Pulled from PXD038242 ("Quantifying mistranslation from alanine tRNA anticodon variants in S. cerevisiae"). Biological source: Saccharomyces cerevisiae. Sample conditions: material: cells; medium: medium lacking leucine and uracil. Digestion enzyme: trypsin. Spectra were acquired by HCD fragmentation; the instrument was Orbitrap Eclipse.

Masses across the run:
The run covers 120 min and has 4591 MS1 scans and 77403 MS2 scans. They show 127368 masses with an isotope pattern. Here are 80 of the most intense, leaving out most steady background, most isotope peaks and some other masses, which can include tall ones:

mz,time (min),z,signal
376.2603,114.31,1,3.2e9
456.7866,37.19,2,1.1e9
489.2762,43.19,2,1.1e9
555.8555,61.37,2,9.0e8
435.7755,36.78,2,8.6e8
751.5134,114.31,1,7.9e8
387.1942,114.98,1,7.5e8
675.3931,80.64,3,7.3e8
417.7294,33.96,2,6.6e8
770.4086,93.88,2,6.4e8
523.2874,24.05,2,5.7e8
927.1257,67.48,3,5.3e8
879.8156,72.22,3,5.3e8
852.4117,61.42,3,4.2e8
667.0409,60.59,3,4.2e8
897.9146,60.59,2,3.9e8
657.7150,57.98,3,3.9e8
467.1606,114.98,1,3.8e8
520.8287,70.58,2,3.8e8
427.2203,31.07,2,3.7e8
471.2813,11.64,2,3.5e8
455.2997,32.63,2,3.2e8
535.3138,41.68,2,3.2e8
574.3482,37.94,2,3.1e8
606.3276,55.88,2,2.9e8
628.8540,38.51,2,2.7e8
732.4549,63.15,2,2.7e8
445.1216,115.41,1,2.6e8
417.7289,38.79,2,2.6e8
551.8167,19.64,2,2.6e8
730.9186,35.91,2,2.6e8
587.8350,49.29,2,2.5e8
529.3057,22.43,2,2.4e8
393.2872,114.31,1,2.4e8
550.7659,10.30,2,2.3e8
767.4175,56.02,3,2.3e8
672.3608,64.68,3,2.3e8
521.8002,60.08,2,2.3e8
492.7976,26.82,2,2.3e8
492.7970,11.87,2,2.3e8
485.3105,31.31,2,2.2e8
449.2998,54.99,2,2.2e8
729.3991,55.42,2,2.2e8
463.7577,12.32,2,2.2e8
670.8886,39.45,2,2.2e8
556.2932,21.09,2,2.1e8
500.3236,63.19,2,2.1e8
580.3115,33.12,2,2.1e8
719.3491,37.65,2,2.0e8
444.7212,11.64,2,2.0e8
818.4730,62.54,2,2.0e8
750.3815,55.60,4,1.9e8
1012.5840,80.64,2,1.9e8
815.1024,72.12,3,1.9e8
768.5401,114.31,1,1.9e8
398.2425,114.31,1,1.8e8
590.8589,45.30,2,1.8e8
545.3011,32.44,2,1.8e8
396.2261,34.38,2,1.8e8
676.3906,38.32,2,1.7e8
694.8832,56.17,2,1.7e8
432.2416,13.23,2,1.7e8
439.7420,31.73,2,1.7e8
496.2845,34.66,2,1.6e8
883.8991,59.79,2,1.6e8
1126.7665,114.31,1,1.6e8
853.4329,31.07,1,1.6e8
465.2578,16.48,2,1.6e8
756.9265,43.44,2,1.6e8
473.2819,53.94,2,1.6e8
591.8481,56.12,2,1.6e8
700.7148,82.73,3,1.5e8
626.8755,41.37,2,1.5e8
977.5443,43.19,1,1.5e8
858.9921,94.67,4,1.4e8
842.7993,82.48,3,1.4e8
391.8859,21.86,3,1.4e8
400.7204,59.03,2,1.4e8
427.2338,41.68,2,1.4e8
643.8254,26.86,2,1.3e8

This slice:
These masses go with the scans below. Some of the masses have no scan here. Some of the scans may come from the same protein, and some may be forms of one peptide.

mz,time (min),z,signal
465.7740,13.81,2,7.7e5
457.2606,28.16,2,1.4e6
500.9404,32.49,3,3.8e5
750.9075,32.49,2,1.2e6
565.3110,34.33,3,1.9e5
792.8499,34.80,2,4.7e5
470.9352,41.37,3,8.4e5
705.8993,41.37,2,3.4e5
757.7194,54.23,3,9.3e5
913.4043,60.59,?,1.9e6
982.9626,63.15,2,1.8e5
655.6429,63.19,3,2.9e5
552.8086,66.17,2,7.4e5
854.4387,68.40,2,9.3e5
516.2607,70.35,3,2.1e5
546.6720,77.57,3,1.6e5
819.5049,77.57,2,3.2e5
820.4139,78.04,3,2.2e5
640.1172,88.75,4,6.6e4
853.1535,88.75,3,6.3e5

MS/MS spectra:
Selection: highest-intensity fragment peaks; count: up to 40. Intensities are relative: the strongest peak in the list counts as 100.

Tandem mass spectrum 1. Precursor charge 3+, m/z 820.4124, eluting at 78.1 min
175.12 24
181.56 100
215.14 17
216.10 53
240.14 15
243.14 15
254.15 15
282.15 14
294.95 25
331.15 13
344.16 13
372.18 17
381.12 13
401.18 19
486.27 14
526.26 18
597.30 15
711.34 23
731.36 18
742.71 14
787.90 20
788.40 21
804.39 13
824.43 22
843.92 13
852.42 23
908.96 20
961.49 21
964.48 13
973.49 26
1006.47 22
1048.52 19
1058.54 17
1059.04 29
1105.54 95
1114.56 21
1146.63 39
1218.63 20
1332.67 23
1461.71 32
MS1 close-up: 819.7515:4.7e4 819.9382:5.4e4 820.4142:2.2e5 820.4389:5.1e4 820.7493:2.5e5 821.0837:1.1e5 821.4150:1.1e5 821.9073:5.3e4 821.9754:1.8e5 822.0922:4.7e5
Leading candidate: SQQGIELEIENIGSHLNAYTSR
Probability correct: 0.99
Protein: Mitochondrial-processing peptidase subunit beta (MAS1, P10507)
Assigned peaks: 1105.54 = y10, 216.10 = b2, 1461.71 = y13, 1059.04 = y19^2 iso1, 973.49 = y17^2, 175.12 = y1, 1332.67 = y12, 711.34 = y6, 852.42 = y15^2, 824.43 = y7, 961.49 = y8, 788.40 = y14^2 iso1, 908.96 = y16^2, 1218.63 = y11, 787.90 = y14^2, 1048.52 = y9, 401.18 = b4, 526.26 = y4, 731.36 = y13^2, 1058.54 = y19^2, 372.18 = internal ELE, 215.14 = internal IE-CO, 597.30 = y5, 243.14 = internal IE, 964.48 = y17-H2O^2, 344.16 = b3

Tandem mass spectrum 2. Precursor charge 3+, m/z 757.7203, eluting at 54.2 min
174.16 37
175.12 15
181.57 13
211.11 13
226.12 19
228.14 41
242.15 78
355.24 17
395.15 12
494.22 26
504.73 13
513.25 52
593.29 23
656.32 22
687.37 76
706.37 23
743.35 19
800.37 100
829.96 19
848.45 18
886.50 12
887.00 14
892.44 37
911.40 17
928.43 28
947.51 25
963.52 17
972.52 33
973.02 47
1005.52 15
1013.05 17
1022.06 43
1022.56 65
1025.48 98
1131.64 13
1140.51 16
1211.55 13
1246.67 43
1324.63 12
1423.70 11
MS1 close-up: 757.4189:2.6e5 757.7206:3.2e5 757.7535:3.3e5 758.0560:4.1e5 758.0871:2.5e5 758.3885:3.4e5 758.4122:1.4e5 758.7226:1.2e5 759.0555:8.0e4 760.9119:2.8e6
Leading candidate: AK[Acetyl]IPC[Carbamidomethyl]HVVLADPQGSGFYNR
Probability correct: 0.98
Protein: Putative mitochondrial cysteine synthase (MCY1, P53206)
Assigned peaks: 800.37 = y7, 1025.48 = y9, 242.15 = b2, 513.25 = y9^2, 1246.67 = b11, 928.43 = y8, 494.22 = internal PC[Carbamidomethyl]HV, 947.51 = b8, 706.37 = internal PC[Carbamidomethyl]HVVL, 593.29 = internal PC[Carbamidomethyl]HVV, 656.32 = y5, 226.12 = internal PQ, 743.35 = y6, 848.45 = b7, 911.40 = y8-NH3, 355.24 = b3, 1140.51 = y10, 175.12 = y1, 1131.64 = b10, 1211.55 = y11, 504.73 = y9-NH3^2, 1324.63 = y12, 395.15 = internal PC[Carbamidomethyl]H, 1423.70 = y13

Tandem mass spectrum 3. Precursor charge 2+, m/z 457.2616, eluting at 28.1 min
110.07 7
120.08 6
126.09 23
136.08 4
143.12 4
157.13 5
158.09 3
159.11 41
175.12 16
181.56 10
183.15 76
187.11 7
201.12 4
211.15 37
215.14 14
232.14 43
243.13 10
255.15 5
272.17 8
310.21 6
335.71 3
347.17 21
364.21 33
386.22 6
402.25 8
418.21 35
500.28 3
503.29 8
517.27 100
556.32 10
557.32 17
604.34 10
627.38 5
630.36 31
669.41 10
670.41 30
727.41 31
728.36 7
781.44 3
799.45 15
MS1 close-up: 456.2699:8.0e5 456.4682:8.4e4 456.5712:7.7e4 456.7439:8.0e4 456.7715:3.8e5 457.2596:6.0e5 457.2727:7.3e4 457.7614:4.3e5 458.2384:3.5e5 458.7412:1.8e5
Leading candidate: [Gln->pyro-Glu]-QVVTTGK[Acetyl]R
Probability correct: 0.90
Protein: Mitochondrial-processing peptidase subunit beta (MAS1, P10507)
Assigned peaks: 126.09 = immonium K(ac)-NH3, 175.12 = y1, 604.34 = y5, 503.29 = y4, 402.25 = y3, 143.12 = immonium K(ac), 158.09 = y1-NH3

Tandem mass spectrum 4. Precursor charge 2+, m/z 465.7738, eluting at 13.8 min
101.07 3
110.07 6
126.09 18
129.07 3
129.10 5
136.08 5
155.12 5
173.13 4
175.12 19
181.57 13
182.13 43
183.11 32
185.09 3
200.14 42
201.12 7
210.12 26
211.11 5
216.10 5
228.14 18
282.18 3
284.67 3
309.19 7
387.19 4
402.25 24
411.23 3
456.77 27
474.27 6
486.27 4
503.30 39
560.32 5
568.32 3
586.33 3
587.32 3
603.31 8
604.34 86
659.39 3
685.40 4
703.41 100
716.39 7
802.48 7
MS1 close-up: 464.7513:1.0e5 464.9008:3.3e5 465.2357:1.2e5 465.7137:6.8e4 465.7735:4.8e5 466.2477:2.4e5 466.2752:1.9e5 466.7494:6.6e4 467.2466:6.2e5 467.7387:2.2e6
Against scan 3, this peptide measures about 17.02 Da heavier. Recurring here: that scan's y1, y3, y4 and y5.
Leading candidate: QVVTTGK[Acetyl]R
Probability correct: 0.99
Protein: Mitochondrial-processing peptidase subunit beta (MAS1, P10507)
Assigned peaks: 703.41 = y6, 604.34 = y5, 200.14 = a2, 503.30 = y4, 183.11 = internal VT-H2O, 456.77 = precursor-H2O^2, 210.12 = b2-H2O, 402.25 = y3, 175.12 = y1, 126.09 = immonium K(ac)-NH3, 228.14 = b2, 201.12 = internal VT, 309.19 = b3-H2O, 802.48 = y7, 211.11 = b2-NH3, 685.40 = y6-H2O, 173.13 = internal VT-CO, 486.27 = y4-NH3, 101.07 = a1, 587.32 = y5-NH3, 586.33 = y5-H2O, 411.23 = b4-NH3

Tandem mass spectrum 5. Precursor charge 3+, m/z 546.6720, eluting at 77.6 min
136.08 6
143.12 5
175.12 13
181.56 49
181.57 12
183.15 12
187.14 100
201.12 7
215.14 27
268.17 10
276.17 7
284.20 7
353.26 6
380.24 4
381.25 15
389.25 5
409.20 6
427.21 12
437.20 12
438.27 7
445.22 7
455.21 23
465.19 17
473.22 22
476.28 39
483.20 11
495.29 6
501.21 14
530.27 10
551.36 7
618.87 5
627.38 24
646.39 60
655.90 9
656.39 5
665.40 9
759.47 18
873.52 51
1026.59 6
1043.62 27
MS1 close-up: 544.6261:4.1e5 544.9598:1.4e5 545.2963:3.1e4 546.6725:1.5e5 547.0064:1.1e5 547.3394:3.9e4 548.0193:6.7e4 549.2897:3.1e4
Leading candidate: TILGPIK[Acetyl]NIK[Acetyl]SITR
Probability correct: 0.90
Protein: Mitochondrial-processing peptidase subunit beta (MAS1, P10507)
Assigned peaks: 187.14 = a2, 646.39 = y5, 873.52 = y7, 476.28 = y4, 1043.62 = y8, 215.14 = b2, 627.38 = y10^2, 759.47 = y6, 381.25 = internal PIK[Acetyl], 175.12 = y1, 268.17 = internal LGP, 655.90 = y11^2, 284.20 = internal IK[Acetyl], 438.27 = internal GPIK[Acetyl], 201.12 = internal SI, 276.17 = y2, 495.29 = internal PIK[Acetyl]N, 1026.59 = y8-NH3, 618.87 = y10-NH3^2, 389.25 = y3, 143.12 = immonium K(ac), 380.24 = y6^2

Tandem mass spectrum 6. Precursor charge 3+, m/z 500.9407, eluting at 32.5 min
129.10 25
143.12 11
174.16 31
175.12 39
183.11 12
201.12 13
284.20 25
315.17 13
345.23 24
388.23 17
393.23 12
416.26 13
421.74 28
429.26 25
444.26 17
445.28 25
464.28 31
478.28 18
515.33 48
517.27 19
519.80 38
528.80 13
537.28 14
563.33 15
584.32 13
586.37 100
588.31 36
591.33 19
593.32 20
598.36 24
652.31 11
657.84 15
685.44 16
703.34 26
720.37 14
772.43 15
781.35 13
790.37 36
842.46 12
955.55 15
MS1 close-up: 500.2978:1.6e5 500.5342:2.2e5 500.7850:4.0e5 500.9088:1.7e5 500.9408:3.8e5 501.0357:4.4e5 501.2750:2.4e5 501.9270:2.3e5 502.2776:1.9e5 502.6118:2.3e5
Leading candidate: IK[Acetyl]SGK[Acetyl]ISDAEVNR
Probability correct: 0.90
Protein: Mitochondrial-processing peptidase subunit beta (MAS1, P10507)
Assigned peaks: 175.12 = y1, 588.31 = y5, 790.37 = y7, 703.34 = y6, 284.20 = b2, 598.36 = b5, 517.27 = y4, 388.23 = y3, 537.28 = y9^2, 315.17 = internal K[Acetyl]SG, 143.12 = immonium K(ac)

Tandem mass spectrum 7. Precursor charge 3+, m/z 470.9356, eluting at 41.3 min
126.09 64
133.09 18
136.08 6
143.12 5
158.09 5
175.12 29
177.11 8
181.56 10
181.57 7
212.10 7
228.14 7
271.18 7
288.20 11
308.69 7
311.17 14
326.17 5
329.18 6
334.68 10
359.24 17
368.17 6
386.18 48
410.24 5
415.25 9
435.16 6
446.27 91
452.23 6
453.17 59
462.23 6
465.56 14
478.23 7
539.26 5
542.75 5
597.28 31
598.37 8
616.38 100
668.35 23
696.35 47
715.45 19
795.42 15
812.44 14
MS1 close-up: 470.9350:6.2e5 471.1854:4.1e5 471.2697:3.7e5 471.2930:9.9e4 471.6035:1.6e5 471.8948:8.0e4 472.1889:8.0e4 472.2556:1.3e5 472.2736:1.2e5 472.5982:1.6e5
Leading candidate: TFHPNVVK[Acetyl]SAIR
Probability correct: 0.99
Protein: Saccharopine dehydrogenase [NADP(+), L-glutamate-forming] (LYS9, P38999)
Assigned peaks: 616.38 = y5, 446.27 = y4, 126.09 = immonium K(ac)-NH3, 386.18 = b3, 696.35 = b6, 597.28 = b5, 175.12 = y1, 668.35 = a6, 715.45 = y6, 359.24 = y3, 795.42 = b7, 311.17 = internal PNV, 288.20 = y2, 598.37 = y5-H2O, 271.18 = y2-NH3, 212.10 = internal PN, 308.69 = y5^2, 329.18 = internal K[Acetyl]SA, 368.17 = b3-H2O, 143.12 = immonium K(ac), 158.09 = y1-NH3, 410.24 = internal PNVV

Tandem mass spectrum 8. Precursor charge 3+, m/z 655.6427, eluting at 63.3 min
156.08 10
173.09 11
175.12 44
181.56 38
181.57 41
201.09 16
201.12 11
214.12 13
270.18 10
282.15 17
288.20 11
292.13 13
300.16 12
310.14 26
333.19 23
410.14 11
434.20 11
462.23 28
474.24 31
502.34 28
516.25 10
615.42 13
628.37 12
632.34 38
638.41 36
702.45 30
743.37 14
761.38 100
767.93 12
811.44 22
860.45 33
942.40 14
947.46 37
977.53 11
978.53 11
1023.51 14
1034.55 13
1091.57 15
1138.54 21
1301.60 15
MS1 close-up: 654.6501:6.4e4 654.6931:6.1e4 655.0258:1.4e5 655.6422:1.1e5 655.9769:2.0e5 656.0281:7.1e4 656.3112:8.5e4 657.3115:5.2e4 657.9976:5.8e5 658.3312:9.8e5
Leading candidate: VNYGVMYDYVEK[Acetyl]EGTR
Probability correct: 0.99
Protein: Putative mitochondrial cysteine synthase (MCY1, P53206)
Assigned peaks: 761.38 = y6, 175.12 = y1, 632.34 = y5, 860.45 = y7, 462.23 = y4, 333.19 = y3, 1138.54 = y9, 282.15 = internal EK[Acetyl]-H2O, 1301.60 = y10, 942.40 = b8, 743.37 = y6-H2O, 1023.51 = y8, 214.12 = b2, 300.16 = internal EK[Acetyl], 410.14 = internal MYD, 434.20 = b4, 516.25 = b5-NH3

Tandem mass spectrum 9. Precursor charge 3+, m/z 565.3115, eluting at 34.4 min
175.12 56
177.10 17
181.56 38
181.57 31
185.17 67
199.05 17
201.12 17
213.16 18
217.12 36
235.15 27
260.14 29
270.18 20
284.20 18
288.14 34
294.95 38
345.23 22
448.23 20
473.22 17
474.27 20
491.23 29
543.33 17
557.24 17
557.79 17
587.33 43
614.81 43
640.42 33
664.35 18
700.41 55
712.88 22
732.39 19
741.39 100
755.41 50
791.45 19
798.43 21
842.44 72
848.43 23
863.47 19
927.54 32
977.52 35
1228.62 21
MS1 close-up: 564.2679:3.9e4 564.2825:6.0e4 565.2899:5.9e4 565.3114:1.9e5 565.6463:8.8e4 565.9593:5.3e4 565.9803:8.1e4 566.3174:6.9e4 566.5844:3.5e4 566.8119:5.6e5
Leading candidate: VLGPVGGHNSNFK[Acetyl]K[Acetyl]R
Probability correct: 0.55
Protein: Box C/D snoRNA protein 1 (BCD1, P38772), if the peptide is right
Assigned peaks: 741.39 = y13^2, 185.17 = a2, 175.12 = y1, 614.81 = y10^2, 977.52 = y7, 712.88 = y12^2, 345.23 = y2, 1228.62 = y10, 448.23 = internal PVGGH, 270.18 = b3, 863.47 = y6, 732.39 = y13-H2O^2, 664.35 = y11^2, 213.16 = b2, 557.79 = y8^2

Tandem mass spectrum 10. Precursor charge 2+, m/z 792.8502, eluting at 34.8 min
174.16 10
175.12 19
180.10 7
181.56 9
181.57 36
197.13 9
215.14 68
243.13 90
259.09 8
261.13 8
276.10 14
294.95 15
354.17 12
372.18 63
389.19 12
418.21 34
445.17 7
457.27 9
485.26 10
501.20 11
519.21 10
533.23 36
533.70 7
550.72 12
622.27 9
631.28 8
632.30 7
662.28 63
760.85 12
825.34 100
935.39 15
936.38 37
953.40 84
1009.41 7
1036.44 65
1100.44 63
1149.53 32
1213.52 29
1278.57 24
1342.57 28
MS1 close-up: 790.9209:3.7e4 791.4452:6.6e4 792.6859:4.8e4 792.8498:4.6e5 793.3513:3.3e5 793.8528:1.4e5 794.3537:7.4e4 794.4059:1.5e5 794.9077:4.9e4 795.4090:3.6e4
Leading candidate: LEELM[Oxidation]QYEDNER
Probability correct: 0.99
Protein: Saccharopine dehydrogenase [NADP(+), L-glutamate-forming] (LYS9, P38999)
Assigned peaks: 825.34 = y6, 243.13 = b2, 953.40 = y7, 215.14 = a2, 1036.44 = y8-CH4SO, 662.28 = y5, 372.18 = b3, 1100.44 = y8, 936.38 = y7-NH3, 533.23 = y4, 418.21 = y3, 1149.53 = y9-CH4SO, 1213.52 = y9, 1342.57 = y10, 1278.57 = y10-CH4SO, 175.12 = y1, 935.39 = y7-H2O, 276.10 = internal M[Oxidation]Q, 550.72 = y8^2, 760.85 = precursor-CH4SO^2, 354.17 = b3-H2O, 389.19 = internal LM[Oxidation]Q, 485.26 = b4, 519.21 = internal EELM[Oxidation], 457.27 = a4, 261.13 = internal LM[Oxidation], 259.09 = internal EE, 632.30 = b5

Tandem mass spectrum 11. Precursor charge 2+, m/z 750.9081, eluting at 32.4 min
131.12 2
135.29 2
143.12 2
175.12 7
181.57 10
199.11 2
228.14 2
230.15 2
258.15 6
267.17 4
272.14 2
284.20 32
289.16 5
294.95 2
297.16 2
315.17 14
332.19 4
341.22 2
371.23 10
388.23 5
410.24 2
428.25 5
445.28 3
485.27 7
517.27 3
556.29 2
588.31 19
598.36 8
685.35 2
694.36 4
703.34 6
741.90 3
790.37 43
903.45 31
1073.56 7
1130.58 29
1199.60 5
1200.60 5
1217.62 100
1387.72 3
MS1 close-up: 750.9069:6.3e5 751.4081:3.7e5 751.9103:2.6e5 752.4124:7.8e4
Same neutral mass as scan 6, in a different charge state and at about the same time. The peaks in common include scan 6's b2, b5, y1, y3, y4, y5, y6 and y7.
Leading candidate: IK[Acetyl]SGK[Acetyl]ISDAEVNR
Probability correct: 0.90
Protein: Mitochondrial-processing peptidase subunit beta (MAS1, P10507)
Assigned peaks: 1217.62 = y11, 790.37 = y7, 284.20 = b2, 903.45 = y8, 1130.58 = y10, 588.31 = y5, 315.17 = internal K[Acetyl]SG, 371.23 = b3, 598.36 = b5, 1073.56 = y9, 485.27 = internal K[Acetyl]SGK[Acetyl], 175.12 = y1, 703.34 = y6, 258.15 = internal K[Acetyl]S, 388.23 = y3, 428.25 = b4, 1200.60 = y11-NH3, 289.16 = y2, 1199.60 = y11-H2O, 267.17 = b2-NH3, 694.36 = y12^2, 517.27 = y4, 1387.72 = y12, 741.90 = precursor-H2O^2, 410.24 = b4-H2O, 143.12 = immonium K(ac), 228.14 = internal GK[Acetyl], 341.22 = internal GK[Acetyl]I, 685.35 = y12-H2O^2, 230.15 = internal K[Acetyl]S-CO, 297.16 = internal K[Acetyl]SG-H2O, 272.14 = y2-NH3

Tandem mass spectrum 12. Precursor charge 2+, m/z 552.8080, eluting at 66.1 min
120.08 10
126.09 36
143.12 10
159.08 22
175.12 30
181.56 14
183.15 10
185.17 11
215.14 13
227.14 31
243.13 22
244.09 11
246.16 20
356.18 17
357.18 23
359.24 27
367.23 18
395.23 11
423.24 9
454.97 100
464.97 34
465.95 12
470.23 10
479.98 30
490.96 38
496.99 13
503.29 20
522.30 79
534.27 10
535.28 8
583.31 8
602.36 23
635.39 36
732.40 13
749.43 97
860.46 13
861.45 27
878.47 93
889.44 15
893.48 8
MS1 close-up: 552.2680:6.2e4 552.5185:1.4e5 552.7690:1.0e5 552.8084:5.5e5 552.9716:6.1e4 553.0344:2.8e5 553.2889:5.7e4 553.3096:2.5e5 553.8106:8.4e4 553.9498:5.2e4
Leading candidate: [Acetyl]-AIENIYIAR
Probability correct: 0.99
Protein: Uncharacterized protein YNL108C (YNL108C, P53929)
Assigned peaks: 749.43 = y6, 878.47 = y7, 522.30 = y4, 635.39 = y5, 227.14 = b2, 175.12 = y1, 359.24 = y3, 861.45 = y7-NH3, 357.18 = internal IEN, 243.13 = internal IE, 246.16 = y2, 356.18 = b3, 860.46 = y7-H2O, 215.14 = internal IE-CO, 732.40 = y6-NH3, 244.09 = internal EN, 470.23 = b4, 583.31 = b5

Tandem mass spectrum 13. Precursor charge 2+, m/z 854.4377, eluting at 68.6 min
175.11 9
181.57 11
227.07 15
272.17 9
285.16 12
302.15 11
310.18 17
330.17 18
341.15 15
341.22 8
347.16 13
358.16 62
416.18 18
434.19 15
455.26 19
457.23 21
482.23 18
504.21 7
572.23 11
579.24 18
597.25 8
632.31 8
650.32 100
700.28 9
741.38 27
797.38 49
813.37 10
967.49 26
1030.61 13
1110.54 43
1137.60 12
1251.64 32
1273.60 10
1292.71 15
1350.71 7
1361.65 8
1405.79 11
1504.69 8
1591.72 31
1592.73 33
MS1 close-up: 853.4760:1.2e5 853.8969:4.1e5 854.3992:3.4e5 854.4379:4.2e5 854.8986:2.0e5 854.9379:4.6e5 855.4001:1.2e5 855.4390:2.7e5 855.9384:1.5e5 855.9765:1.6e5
Leading candidate: not identified

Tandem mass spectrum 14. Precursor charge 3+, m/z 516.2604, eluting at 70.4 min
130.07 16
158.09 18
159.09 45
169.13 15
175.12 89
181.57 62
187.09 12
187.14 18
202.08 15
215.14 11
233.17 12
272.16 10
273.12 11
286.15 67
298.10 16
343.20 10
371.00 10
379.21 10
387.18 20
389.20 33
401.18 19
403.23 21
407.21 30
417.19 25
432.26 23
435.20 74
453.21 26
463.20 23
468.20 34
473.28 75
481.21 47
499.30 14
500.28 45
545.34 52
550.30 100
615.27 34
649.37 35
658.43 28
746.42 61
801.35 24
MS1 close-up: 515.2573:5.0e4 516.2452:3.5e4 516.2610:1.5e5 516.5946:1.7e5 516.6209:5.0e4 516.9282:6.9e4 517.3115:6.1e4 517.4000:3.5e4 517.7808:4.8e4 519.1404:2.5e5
Leading candidate: C[Carbamidomethyl]HK[Acetyl]FWPVFIDR
Probability correct: 0.99
Protein: Uncharacterized protein YNL108C (YNL108C, P53929)
Assigned peaks: 550.30 = y4, 175.12 = y1, 746.42 = y6, 159.09 = immonium W, 649.37 = y5, 468.20 = b3, 615.27 = b4, 801.35 = b5, 403.23 = y3, 401.18 = b5^2, 158.09 = y1-NH3, 298.10 = b2, 273.12 = y2-NH3

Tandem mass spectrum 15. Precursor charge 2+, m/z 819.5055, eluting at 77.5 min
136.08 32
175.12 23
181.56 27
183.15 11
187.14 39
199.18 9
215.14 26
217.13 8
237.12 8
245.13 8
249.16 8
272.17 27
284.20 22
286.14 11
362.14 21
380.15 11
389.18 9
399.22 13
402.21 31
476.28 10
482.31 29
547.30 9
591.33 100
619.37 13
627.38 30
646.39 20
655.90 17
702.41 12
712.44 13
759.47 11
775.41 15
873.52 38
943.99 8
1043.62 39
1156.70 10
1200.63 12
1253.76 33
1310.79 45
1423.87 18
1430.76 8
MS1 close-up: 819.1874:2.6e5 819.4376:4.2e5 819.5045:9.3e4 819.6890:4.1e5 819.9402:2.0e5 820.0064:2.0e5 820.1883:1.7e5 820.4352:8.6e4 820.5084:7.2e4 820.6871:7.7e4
The same neutral mass as scan 5, in a different charge state and at about the same time. Shared peaks include that scan's y1, y4, y5, y6, y7, y8, y10^2 and y11^2.
Leading candidate: TILGPIK[Acetyl]NIK[Acetyl]SITR
Probability correct: 0.90
Protein: Mitochondrial-processing peptidase subunit beta (MAS1, P10507)
Assigned peaks: 1310.79 = y11, 1043.62 = y8, 187.14 = a2, 873.52 = y7, 1253.76 = y10, 627.38 = y10^2, 215.14 = b2, 175.12 = y1, 284.20 = internal IK[Acetyl], 646.39 = y5, 1423.87 = y12, 655.90 = y11^2, 712.44 = y12^2, 759.47 = y6, 476.28 = y4, 1156.70 = y9

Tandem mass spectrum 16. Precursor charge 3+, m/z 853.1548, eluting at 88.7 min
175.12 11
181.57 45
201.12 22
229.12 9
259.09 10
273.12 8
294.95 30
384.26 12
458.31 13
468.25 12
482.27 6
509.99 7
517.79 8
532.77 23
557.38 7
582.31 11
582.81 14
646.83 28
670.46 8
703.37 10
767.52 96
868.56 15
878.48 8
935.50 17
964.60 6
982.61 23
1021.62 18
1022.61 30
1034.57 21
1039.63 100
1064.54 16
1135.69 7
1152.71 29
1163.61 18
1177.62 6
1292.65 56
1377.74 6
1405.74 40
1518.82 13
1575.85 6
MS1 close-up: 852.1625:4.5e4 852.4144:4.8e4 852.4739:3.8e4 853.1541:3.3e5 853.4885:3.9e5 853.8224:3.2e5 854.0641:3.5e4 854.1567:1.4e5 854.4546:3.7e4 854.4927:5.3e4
Leading candidate: DIPRPK[Acetyl]EGVEELIGNTPLVK[Acetyl]IR
Probability correct: 0.90
Protein: Putative mitochondrial cysteine synthase (MCY1, P53206)
Assigned peaks: 1039.63 = y9, 767.52 = y6, 1292.65 = b11, 1405.74 = b12, 1022.61 = y9-NH3, 1152.71 = y10, 646.83 = b11^2, 982.61 = y8, 201.12 = a2, 1034.57 = b9, 1163.61 = b10, 1021.62 = y9-H2O, 935.50 = b8, 868.56 = y7, 582.81 = b10^2 iso1, 458.31 = y3, 1518.82 = b13, 384.26 = y6^2, 468.25 = b8^2, 582.31 = b10^2, 175.12 = y1, 703.37 = b12^2, 259.09 = internal EE, 229.12 = b2, 878.48 = b7, 670.46 = y5, 273.12 = internal GNT, 517.79 = b9^2, 1135.69 = y10-NH3, 557.38 = y4, 964.60 = y8-H2O, 482.27 = b4, 1575.85 = b14, 1377.74 = a12

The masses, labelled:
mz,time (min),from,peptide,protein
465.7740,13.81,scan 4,QVVTTGK[Acetyl]R,MAS1
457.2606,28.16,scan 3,[Gln->pyro-Glu]-QVVTTGK[Acetyl]R,MAS1
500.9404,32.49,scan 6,IK[Acetyl]SGK[Acetyl]ISDAEVNR,MAS1
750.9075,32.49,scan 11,IK[Acetyl]SGK[Acetyl]ISDAEVNR,MAS1
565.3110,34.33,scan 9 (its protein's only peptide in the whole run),VLGPVGGHNSNFK[Acetyl]K[Acetyl]R (uncertain),"BCD1, if the peptide is right (rests on one peptide)"
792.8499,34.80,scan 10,LEELM[Oxidation]QYEDNER,LYS9
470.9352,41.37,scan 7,TFHPNVVK[Acetyl]SAIR,LYS9
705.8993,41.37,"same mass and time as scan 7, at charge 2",TFHPNVVK[Acetyl]SAIR,LYS9
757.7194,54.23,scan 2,AK[Acetyl]IPC[Carbamidomethyl]HVVLADPQGSGFYNR,MCY1
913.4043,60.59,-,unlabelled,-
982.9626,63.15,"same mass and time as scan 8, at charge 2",VNYGVMYDYVEK[Acetyl]EGTR,MCY1
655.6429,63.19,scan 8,VNYGVMYDYVEK[Acetyl]EGTR,MCY1
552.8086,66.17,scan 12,[Acetyl]-AIENIYIAR,YNL108C
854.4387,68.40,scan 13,unlabelled,-
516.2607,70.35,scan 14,C[Carbamidomethyl]HK[Acetyl]FWPVFIDR,YNL108C
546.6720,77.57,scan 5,TILGPIK[Acetyl]NIK[Acetyl]SITR,MAS1
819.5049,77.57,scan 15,TILGPIK[Acetyl]NIK[Acetyl]SITR,MAS1
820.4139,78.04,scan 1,SQQGIELEIENIGSHLNAYTSR,MAS1
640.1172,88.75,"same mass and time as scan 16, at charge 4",DIPRPK[Acetyl]EGVEELIGNTPLVK[Acetyl]IR,MCY1
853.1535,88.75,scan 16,DIPRPK[Acetyl]EGVEELIGNTPLVK[Acetyl]IR,MCY1

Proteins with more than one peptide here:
- Scans 1, 3, 4, 5, 6, 11 and 15: 4 peptides of Mitochondrial-processing peptidase subunit beta (MAS1, P10507). These scans cover residues 84-105, 179-192, 363-375 and 401-408 of its 462 residues.
- Scans 2, 8 and 16: 3 peptides of Putative mitochondrial cysteine synthase (MCY1, P53206). These scans cover residues 41-62 and 246-281 of its 393 residues.
- Scans 7 and 10: 2 peptides of Saccharopine dehydrogenase [NADP(+), L-glutamate-forming] (LYS9, P38999). These scans cover residues 78-89 and 343-354 of its 446 residues.
- Scans 12 and 14: 2 peptides of Uncharacterized protein YNL108C (YNL108C, P53929). These scans cover residues 2-10 and 142-152 of its 270 residues.